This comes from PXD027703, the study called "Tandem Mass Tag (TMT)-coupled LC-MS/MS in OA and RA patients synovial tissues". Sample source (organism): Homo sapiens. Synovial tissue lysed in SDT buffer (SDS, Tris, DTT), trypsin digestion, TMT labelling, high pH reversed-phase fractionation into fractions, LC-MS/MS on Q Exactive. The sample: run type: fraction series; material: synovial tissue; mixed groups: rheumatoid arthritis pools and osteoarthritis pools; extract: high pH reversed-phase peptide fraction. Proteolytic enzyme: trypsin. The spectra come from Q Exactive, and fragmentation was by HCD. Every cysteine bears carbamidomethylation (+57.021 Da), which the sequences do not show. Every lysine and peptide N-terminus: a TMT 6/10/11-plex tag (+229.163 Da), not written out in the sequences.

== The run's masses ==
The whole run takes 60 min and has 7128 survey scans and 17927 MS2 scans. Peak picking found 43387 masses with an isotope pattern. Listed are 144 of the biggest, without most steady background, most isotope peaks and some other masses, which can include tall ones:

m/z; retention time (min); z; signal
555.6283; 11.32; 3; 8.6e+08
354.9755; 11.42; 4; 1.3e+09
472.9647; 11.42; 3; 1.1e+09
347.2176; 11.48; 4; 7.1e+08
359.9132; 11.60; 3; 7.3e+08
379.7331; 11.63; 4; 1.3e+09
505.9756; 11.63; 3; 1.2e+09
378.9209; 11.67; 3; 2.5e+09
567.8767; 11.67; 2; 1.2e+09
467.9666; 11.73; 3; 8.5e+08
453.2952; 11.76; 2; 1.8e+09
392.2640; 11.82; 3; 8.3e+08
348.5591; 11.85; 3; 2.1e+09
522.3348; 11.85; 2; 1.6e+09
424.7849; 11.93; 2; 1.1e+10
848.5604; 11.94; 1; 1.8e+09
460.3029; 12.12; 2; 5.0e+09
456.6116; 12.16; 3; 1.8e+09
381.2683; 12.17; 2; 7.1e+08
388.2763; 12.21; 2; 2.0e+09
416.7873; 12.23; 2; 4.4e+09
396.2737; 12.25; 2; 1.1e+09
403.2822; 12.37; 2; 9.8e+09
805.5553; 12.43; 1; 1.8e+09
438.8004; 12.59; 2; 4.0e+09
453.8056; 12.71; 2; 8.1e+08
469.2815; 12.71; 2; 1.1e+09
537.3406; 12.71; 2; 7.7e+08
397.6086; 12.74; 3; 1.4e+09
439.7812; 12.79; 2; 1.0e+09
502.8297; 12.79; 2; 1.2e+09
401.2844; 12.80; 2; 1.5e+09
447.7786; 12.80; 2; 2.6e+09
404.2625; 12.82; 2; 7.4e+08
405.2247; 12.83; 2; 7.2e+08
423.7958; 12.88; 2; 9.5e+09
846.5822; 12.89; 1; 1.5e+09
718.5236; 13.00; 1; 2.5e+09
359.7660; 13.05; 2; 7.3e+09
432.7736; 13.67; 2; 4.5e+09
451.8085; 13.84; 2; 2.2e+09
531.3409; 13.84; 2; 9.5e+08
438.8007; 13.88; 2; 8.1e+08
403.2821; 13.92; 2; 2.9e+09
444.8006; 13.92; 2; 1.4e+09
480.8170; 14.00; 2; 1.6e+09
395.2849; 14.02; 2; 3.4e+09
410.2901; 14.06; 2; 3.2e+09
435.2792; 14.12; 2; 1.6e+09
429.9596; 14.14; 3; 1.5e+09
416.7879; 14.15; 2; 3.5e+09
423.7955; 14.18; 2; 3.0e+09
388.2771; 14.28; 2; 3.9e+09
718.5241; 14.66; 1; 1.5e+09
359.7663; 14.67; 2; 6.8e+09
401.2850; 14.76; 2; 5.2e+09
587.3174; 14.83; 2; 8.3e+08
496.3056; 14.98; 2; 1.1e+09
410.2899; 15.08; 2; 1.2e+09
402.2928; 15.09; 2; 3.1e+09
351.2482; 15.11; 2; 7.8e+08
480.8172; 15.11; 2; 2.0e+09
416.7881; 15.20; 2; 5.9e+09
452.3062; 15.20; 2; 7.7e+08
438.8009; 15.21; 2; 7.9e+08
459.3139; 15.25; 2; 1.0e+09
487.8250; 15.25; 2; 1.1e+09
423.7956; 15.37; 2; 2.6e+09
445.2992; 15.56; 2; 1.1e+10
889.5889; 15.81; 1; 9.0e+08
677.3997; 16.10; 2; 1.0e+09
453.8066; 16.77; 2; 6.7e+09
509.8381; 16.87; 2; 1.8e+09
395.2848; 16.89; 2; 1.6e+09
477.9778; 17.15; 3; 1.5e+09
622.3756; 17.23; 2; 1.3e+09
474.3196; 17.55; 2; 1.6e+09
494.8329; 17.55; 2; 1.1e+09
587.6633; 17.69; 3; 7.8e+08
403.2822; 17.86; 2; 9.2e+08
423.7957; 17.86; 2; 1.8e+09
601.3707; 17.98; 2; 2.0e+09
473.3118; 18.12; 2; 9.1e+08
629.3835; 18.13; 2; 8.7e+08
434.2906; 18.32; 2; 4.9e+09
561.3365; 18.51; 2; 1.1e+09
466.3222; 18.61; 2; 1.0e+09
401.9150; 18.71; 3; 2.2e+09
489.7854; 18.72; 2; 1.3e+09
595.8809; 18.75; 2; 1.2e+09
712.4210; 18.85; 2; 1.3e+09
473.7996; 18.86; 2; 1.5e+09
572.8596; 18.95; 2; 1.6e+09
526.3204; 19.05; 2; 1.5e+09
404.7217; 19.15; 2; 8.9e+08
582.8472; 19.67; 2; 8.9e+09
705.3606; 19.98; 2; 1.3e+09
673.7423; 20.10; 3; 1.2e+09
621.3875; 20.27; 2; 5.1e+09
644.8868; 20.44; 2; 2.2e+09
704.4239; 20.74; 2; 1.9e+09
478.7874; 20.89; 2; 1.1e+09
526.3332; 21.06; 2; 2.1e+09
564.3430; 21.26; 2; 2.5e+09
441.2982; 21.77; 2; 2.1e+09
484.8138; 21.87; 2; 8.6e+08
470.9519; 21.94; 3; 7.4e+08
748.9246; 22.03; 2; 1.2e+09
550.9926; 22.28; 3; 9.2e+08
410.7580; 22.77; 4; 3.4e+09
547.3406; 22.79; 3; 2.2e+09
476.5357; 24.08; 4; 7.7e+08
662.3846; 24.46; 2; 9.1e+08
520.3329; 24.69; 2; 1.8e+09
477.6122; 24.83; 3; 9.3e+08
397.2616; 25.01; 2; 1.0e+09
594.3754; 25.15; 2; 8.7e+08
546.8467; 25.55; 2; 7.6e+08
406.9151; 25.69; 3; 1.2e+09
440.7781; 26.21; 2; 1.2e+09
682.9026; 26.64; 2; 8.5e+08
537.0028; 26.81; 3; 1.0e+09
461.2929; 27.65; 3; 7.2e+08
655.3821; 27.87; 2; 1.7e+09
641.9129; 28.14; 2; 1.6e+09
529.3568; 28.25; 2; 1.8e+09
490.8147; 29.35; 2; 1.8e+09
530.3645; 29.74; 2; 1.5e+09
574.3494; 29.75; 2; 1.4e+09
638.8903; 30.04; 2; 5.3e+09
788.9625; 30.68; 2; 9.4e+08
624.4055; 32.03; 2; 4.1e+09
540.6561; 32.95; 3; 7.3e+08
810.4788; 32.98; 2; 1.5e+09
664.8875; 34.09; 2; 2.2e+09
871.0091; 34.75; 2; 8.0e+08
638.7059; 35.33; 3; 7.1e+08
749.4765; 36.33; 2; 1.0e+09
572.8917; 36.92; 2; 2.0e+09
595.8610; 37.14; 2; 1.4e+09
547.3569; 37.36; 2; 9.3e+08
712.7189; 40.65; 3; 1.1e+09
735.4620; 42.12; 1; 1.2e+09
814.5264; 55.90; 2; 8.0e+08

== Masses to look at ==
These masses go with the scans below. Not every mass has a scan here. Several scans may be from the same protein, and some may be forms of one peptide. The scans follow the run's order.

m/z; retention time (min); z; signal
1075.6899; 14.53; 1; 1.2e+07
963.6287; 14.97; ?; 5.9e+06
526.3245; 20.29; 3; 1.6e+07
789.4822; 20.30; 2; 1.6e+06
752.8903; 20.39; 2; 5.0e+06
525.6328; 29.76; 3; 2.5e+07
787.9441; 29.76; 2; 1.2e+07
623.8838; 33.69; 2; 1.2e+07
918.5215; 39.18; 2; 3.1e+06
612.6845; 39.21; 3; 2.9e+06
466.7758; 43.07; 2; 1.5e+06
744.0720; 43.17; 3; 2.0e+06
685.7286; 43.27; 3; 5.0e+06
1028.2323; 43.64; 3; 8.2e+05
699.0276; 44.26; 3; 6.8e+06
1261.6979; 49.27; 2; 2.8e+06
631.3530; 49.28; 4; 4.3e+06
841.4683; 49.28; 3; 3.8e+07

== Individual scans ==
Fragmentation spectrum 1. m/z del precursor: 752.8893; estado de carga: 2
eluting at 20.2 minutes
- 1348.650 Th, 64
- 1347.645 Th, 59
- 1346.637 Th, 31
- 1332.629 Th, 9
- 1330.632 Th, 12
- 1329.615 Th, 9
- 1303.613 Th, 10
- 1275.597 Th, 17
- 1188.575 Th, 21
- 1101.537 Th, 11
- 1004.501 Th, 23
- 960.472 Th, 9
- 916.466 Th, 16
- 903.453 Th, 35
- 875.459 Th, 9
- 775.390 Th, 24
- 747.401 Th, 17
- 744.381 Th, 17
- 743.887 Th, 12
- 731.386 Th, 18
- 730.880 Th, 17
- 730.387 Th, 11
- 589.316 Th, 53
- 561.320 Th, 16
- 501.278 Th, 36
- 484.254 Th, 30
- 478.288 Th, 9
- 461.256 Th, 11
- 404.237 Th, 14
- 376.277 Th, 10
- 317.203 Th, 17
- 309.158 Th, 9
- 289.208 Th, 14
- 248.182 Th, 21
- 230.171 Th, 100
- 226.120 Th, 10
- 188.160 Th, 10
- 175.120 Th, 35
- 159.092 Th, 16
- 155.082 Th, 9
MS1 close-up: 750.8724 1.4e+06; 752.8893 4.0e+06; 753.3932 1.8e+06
Annotated peaks: 155.082 [internal-PG]; 159.092 [imm(W)]; 175.120 [y1]; 226.120 [internal-PGA]; 230.171 [cleaved tag]; 289.208 [a1]; 317.203 [b1]; 404.237 [b2]; 461.256 [b3]; 484.254 [y5-NH3]; 501.278 [y5]; 561.320 [a4]; 589.316 [b4]; 730.387 [y7]; 743.887 [prec-H2O²⁺]; 744.381 [prec-NH3²⁺]; 747.401 [a5]; 775.390 [b5]; 875.459 [a6]; 903.453 [b6]; 916.466 [y8]; 1004.501 [b7]; 1188.575 [y11]
Call: SSGQWQTPGATR
Probability: 99%

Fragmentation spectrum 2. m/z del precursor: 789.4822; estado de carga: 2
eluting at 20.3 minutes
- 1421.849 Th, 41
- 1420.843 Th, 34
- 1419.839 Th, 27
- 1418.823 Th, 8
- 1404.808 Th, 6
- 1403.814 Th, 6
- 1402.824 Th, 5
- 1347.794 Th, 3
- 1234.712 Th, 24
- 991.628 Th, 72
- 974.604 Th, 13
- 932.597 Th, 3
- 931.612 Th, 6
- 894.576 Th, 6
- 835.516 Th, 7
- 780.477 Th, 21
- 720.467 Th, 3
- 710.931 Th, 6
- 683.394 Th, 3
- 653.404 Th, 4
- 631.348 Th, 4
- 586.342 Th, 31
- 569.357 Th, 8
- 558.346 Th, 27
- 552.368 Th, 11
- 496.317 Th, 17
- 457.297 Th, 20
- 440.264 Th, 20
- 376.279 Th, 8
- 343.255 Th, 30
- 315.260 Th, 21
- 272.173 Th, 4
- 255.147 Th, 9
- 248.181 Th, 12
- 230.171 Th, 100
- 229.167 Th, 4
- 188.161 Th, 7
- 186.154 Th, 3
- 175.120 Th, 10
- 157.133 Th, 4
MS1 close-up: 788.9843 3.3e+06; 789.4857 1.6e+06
Annotated peaks: 175.120 [y1]; 230.171 [cleaved tag]; 255.147 [y2-NH3]; 272.173 [y2]; 315.260 [a1]; 343.255 [b1]; 440.264 [y4]; 457.297 [b2]; 496.317 [y7²⁺]; 552.368 [internal-PPK]; 558.346 [a3]; 569.357 [b6²⁺]; 586.342 [b3]; 653.404 [b8²⁺]; 683.394 [b4]; 720.467 [internal-PPKPA]; 780.477 [prec-NH3²⁺]; 894.576 [y6]; 974.604 [y7-NH3]; 991.628 [y7]; 1234.712 [y9]
Call: INEPPKPAPR as its M+1 isotope
Probability: 99%

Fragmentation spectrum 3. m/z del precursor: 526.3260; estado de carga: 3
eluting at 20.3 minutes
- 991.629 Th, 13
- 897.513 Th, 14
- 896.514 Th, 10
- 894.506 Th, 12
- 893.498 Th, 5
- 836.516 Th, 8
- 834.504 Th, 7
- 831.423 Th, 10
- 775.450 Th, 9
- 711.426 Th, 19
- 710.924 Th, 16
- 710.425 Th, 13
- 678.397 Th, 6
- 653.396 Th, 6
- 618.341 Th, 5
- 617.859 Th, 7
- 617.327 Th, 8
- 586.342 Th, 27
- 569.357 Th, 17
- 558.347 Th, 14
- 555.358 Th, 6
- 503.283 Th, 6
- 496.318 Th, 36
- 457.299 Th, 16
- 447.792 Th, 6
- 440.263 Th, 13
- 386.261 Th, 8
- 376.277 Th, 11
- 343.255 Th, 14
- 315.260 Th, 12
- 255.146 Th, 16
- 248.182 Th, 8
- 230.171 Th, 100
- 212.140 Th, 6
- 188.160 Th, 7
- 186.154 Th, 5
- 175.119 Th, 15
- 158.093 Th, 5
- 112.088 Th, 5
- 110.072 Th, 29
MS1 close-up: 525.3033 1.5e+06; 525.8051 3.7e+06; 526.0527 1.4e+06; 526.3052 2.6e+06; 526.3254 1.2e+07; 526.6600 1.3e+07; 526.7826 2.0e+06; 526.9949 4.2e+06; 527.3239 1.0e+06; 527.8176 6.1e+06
Annotated peaks: 112.088 [imm(R-NH3)]; 158.093 [y1-NH3]; 175.119 [y1]; 230.171 [cleaved tag]; 255.146 [y2-NH3]; 315.260 [a1]; 343.255 [b1]; 440.263 [y4]; 447.792 [y6²⁺]; 457.299 [b2]; 496.318 [y7²⁺]; 558.347 [a3]; 569.357 [b6²⁺]; 586.342 [b3]; 617.859 [y9²⁺]; 653.396 [b8²⁺]; 991.629 [y7]
Call: INEPPKPAPR
Probability: 99%

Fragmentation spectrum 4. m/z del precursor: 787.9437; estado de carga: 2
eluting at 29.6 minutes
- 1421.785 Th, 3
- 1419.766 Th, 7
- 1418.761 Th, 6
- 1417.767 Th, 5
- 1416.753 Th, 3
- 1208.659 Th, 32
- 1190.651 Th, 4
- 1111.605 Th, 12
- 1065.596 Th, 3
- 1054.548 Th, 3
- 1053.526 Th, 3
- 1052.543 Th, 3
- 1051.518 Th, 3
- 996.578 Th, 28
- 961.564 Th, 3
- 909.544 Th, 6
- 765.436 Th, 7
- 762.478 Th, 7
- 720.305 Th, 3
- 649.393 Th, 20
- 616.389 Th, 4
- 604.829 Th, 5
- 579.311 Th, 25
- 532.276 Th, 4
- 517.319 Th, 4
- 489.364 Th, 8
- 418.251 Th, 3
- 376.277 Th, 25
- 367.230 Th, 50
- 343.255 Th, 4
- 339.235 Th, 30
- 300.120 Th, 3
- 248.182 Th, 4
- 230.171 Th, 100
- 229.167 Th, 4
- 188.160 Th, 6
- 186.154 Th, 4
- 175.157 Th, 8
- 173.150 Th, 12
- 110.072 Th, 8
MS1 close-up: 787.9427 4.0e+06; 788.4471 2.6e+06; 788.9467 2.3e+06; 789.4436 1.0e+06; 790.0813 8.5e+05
Annotated peaks: 110.072 [imm(H)]; 230.171 [cleaved tag]; 300.120 [internal-PN[Deamidated]S]; 339.235 [a1]; 367.230 [b1]; 376.277 [y1]; 489.364 [y2]; 579.311 [b3]; 604.829 [y8²⁺]; 649.393 [y3]; 720.305 [internal-PN[Deamidated]SFIC]; 762.478 [y4]; 909.544 [y5]; 996.578 [y6]; 1111.605 [y7]; 1190.651 [y8-H2O]; 1208.659 [y8]
Call: HPN[Deamidated]SFICLK
Probability: 99%

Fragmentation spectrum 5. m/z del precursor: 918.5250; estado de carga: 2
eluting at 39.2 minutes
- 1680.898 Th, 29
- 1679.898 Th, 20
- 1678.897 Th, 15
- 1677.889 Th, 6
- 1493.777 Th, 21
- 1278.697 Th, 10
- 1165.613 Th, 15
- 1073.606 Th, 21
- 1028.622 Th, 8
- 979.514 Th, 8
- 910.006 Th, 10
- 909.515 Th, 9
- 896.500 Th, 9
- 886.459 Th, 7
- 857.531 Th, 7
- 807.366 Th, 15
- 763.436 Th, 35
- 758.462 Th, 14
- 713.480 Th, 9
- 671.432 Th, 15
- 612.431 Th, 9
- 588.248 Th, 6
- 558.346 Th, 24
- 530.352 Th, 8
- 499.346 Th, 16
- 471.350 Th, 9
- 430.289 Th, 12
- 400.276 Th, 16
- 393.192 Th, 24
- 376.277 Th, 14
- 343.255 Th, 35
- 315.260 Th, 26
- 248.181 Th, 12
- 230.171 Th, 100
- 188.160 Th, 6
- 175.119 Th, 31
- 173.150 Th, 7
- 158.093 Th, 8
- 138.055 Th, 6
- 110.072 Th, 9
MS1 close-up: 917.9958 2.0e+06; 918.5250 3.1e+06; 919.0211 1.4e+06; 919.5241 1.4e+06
Annotated peaks: 158.093 [y1-NH3]; 175.119 [y1]; 230.171 [cleaved tag]; 315.260 [a1]; 343.255 [b1]; 430.289 [b2]; 530.352 [a3]; 558.346 [b3]; 671.432 [b4]; 758.462 [b5]; 763.436 [y7]; 857.531 [b6]; 909.515 [prec-H2O²⁺]; 910.006 [prec-NH3²⁺]; 979.514 [y9]; 1073.606 [b8]; 1165.613 [y11]; 1278.697 [y12]; 1493.777 [y14]
Call: LSQLSVTDVTTSSLR
Probability: 90%

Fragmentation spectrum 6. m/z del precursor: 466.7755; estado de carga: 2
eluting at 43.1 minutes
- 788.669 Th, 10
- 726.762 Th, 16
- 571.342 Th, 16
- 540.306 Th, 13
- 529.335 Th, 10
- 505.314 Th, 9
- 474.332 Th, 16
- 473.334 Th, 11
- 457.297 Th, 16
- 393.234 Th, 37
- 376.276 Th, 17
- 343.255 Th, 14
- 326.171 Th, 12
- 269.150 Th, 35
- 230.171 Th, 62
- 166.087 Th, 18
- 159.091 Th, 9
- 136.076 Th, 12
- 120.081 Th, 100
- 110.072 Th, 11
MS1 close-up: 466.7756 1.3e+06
Annotated peaks: nothing assigned
Call: unassigned

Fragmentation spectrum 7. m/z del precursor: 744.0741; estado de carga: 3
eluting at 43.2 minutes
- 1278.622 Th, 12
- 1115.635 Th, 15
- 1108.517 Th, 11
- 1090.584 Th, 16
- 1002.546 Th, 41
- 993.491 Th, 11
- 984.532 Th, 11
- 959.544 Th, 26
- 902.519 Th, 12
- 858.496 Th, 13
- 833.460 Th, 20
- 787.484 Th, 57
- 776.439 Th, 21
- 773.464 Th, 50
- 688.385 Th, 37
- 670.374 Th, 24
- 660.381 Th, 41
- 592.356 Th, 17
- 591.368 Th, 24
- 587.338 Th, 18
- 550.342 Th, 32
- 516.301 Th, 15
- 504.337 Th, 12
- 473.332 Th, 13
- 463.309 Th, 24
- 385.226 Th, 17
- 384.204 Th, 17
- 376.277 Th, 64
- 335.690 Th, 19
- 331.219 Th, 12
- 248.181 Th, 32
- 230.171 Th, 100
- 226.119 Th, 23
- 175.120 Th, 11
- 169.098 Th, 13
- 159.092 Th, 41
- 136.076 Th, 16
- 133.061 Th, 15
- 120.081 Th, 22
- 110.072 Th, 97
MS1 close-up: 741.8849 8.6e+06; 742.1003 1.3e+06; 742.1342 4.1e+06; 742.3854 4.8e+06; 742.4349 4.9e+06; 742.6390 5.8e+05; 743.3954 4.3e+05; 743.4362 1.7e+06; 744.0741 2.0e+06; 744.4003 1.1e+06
Annotated peaks: 110.072 [imm(H)]; 159.092 [imm(W)]; 230.171 [cleaved tag]; 331.219 [b1]; 376.277 [y1]; 504.337 [y2]; 591.368 [y3]; 660.381 [b4]; 773.464 [b5]; 787.484 [y5]; 902.519 [y6]; 959.544 [b6]; 1090.584 [b7]
Call: TSLELWMHTDPVSQK
Probability: 99%

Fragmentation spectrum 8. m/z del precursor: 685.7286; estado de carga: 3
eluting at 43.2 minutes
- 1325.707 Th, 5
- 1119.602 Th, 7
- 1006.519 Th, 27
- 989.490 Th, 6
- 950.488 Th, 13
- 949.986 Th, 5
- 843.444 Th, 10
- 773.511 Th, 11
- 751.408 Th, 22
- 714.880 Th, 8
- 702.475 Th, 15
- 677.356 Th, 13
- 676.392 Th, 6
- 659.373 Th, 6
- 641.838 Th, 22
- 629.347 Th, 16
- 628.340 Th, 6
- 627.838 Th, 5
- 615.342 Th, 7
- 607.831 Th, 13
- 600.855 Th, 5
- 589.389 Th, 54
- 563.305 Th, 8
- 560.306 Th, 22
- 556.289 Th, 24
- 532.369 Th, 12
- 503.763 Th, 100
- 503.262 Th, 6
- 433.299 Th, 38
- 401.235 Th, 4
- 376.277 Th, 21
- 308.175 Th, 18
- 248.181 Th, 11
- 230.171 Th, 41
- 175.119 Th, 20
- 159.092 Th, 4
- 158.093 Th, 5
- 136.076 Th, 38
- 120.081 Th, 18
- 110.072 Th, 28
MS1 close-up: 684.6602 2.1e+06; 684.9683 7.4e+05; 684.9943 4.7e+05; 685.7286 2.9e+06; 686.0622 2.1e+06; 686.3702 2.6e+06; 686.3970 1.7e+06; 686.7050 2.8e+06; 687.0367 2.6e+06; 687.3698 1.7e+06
Annotated peaks: 136.076 [imm(Y)]; 230.171 [cleaved tag]; 308.175 [b3²⁺]; 376.277 [y1]; 433.299 [y2]; 503.763 [b6²⁺]; 532.369 [y3]; 560.306 [b7²⁺]; 589.389 [y4]; 615.342 [b3]; 641.838 [b8²⁺]; 677.356 [b9²⁺]; 702.475 [y5]; 773.511 [y6]; 989.490 [b6-NH3]; 1006.519 [b6]; 1119.602 [b7]
Call: RNDYLDIYAIGVGK
Probability: 99%

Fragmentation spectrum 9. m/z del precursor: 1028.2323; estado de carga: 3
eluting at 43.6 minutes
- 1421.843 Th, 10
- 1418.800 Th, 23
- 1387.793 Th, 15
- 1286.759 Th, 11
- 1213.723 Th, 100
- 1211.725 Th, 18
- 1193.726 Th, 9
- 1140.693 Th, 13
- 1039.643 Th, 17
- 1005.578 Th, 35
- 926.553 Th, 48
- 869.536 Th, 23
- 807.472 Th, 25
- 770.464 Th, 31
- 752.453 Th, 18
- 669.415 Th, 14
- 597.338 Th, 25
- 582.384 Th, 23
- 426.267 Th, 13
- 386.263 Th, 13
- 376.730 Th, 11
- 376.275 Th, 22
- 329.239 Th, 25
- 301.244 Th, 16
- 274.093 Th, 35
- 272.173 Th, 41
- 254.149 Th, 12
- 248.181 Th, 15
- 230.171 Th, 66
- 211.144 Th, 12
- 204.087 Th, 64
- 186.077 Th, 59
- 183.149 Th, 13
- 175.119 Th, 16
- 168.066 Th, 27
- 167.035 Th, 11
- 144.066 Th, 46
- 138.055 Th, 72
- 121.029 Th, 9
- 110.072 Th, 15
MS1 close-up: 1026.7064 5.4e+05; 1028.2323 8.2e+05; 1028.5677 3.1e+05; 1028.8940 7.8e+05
Annotated peaks: 138.055 [oxonium HexNAc fragment]; 144.066 [oxonium HexNAc fragment]; 168.066 [oxonium HexNAc-2H2O]; 175.119 [y1]; 183.149 [internal-PL-CO]; 186.077 [oxonium HexNAc-H2O]; 204.087 [oxonium HexNAc]; 211.144 [internal-PL]; 230.171 [cleaved tag]; 254.149 [internal-GPV]; 272.173 [y2]; 274.093 [oxonium NeuAc-H2O]; 301.244 [a1]; 329.239 [b1]; 386.263 [b2]; 582.384 [b4]; 597.338 [y5]; 669.415 [b5]; 752.453 [b6-H2O]; 770.464 [b6]; 807.472 [y7]; 869.536 [b7]; 926.553 [b8]; 1005.578 [y9]; 1039.643 [b9]; 1140.693 [b10]; 1193.726 [b11-H2O]; 1211.725 [b11]; 1213.723 [Y0²⁺]; 1286.759 [y12]; 1387.793 [y13]
Call: VGPVSTVGITAPLPTPLPVEPR, carrying O-linked sugar of composition HexNAc1Hex1NeuAc1 (+656.228 Da) at an undetermined site
Probability: 90%

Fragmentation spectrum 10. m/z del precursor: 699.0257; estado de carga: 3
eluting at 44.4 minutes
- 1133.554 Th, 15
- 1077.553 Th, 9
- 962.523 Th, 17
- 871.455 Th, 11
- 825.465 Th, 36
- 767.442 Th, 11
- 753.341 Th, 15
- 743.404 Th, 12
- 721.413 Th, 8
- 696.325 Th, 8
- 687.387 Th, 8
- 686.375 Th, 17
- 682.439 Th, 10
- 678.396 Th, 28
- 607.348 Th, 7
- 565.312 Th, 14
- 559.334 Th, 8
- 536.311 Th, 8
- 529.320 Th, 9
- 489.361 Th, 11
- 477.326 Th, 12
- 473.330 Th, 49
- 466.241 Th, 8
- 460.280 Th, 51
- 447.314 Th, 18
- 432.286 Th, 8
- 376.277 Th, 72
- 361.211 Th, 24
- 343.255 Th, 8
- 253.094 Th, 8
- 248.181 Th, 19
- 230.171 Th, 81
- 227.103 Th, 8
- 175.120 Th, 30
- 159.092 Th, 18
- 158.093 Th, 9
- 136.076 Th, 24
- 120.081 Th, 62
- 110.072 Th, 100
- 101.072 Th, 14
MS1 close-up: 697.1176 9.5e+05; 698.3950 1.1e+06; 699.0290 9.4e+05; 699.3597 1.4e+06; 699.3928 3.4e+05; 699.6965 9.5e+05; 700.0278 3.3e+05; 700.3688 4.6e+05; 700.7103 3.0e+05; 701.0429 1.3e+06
Annotated peaks: 101.072 [imm(Q)]; 110.072 [imm(H)]; 120.081 [imm(F)]; 136.076 [imm(Y)]; 158.093 [y1-NH3]; 175.120 [y1]; 227.103 [internal-PE]; 230.171 [cleaved tag]; 253.094 [internal-DH]; 361.211 [b1]; 432.286 [a2]; 460.280 [b2]; 466.241 [y3]; 565.312 [y4]; 678.396 [y5]; 686.375 [b4]; 743.404 [b5]; 825.465 [y6]; 871.455 [b6]; 962.523 [y7]; 1077.553 [y8]; 1133.554 [b8]
Call: MVPEGQFDHFLVQYR
Probability: 99%

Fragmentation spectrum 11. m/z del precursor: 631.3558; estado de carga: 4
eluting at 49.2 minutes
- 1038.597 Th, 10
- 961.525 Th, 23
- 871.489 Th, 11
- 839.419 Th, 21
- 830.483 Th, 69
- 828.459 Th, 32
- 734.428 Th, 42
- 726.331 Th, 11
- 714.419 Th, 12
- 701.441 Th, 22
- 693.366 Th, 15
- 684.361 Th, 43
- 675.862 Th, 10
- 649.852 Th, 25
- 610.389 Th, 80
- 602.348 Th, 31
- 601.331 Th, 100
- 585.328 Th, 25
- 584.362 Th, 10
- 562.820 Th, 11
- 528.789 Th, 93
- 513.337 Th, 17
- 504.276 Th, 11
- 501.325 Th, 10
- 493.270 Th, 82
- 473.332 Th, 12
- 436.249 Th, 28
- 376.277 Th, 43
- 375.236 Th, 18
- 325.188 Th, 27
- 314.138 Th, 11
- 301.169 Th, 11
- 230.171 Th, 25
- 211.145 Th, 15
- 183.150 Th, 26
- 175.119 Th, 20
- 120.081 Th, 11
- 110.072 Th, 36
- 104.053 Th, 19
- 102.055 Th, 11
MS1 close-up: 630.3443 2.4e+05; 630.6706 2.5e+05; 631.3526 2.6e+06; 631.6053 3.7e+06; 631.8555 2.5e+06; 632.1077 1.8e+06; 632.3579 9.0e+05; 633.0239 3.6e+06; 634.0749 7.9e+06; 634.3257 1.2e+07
Annotated peaks: 102.055 [imm(E)]; 110.072 [imm(H)]; 175.119 [y1]; 183.150 [internal-PL-CO]; 211.145 [internal-PL]; 230.171 [cleaved tag]; 301.169 [y5²⁺]; 325.188 [internal-PLN]; 375.236 [y3]; 436.249 [b5²⁺]; 493.270 [b6²⁺]; 504.276 [y4]; 528.789 [b7²⁺]; 585.328 [b8²⁺]; 601.331 [y5]; 649.852 [b9²⁺]; 684.361 [b10-H2O²⁺]; 693.366 [b10²⁺]; 714.419 [y6]; 734.428 [b4]; 828.459 [y7]; 871.489 [b5]; 1038.597 [y9]
Call: LYLDHNALESVPLNLPESLR
Probability: 99%

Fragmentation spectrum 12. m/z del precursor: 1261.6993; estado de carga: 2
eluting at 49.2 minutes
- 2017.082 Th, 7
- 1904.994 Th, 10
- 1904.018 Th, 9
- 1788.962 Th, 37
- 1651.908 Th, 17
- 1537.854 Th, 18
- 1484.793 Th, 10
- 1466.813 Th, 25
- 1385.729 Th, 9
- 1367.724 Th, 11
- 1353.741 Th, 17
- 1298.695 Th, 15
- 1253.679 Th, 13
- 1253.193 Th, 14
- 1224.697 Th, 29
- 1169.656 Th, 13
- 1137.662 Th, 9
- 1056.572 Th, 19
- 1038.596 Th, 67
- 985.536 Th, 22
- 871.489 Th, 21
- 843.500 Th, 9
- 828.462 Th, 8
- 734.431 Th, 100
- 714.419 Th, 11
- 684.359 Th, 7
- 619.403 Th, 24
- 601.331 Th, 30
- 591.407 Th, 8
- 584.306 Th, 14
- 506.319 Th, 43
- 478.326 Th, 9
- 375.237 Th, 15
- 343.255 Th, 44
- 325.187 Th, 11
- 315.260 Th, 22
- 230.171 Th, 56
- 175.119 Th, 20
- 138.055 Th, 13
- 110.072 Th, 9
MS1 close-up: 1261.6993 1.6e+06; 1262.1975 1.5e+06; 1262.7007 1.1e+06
The same neutral mass as scan 11, at another charge and at about the same time. Shared peaks include that scan's b4, b5, y1, y3, y5, y6, y7 and y9.
Annotated peaks: 110.072 [imm(H)]; 175.119 [y1]; 230.171 [cleaved tag]; 315.260 [a1]; 325.187 [internal-PLN]; 343.255 [b1]; 375.237 [y3]; 478.326 [a2]; 506.319 [b2]; 584.306 [y5-NH3]; 591.407 [a3]; 601.331 [y5]; 619.403 [b3]; 684.359 [b10-H2O²⁺]; 714.419 [y6]; 734.431 [b4]; 828.462 [y7]; 843.500 [a5]; 871.489 [b5]; 985.536 [b6]; 1038.596 [y9]; 1056.572 [b7]; 1137.662 [y10]; 1169.656 [b8]; 1224.697 [y11]; 1253.193 [prec-NH3²⁺]; 1298.695 [b9]; 1353.741 [y12]; 1367.724 [b10-H2O]; 1385.729 [b10]; 1466.813 [y13]; 1484.793 [b11]; 1537.854 [y14]; 1651.908 [y15]; 1788.962 [y16]; 2017.082 [y18]
Call: LYLDHNALESVPLNLPESLR
Probability: 99%

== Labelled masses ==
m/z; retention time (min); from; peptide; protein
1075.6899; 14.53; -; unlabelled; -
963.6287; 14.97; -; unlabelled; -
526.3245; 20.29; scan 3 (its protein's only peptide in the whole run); INEPPKPAPR; DAB2 (rests on one peptide)
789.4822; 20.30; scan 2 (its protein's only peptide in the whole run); INEPPKPAPR as its M+1 isotope; DAB2 (rests on one peptide)
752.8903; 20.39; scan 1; SSGQWQTPGATR; C2
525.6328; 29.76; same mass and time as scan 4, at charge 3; HPN[Deamidated]SFICLK; OGN
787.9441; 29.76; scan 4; HPN[Deamidated]SFICLK; OGN
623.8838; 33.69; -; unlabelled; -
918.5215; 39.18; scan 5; LSQLSVTDVTTSSLR; TNXB (or a close relative)
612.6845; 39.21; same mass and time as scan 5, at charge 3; LSQLSVTDVTTSSLR; TNXB (or a close relative)
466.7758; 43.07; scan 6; unlabelled; -
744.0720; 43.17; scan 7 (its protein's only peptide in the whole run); TSLELWMHTDPVSQK; NCSTN (rests on one peptide)
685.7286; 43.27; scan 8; RNDYLDIYAIGVGK; C2
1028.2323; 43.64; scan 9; VGPVSTVGITAPLPTPLPVEPR plus O-linked sugar of composition HexNAc1Hex1NeuAc1 (+656.228 Da), site not determined; TNXB
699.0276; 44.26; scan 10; MVPEGQFDHFLVQYR; TNXB
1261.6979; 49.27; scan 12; LYLDHNALESVPLNLPESLR; OGN
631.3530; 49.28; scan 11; LYLDHNALESVPLNLPESLR; OGN
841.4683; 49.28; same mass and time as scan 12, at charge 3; LYLDHNALESVPLNLPESLR; OGN

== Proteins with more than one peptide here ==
- Scans 1 and 8: 2 peptides of Complement C2 (C2, P06681). These scans cover residues 66-77 and 402-415 of its 752 residues.
- Scans 4, 11 and 12: 2 peptides of Mimecan (OGN, P20774). These scans cover residues 218-237 and 282-290 of its 298 residues.
- Scans 5, 9 and 10: 3 peptides of Tenascin-X (TNXB, P22105). These scans cover residues 2865-2879, 3243-3264 and 3658-3672 of its 4244 residues. 1 of the peptides could also come from a close relative.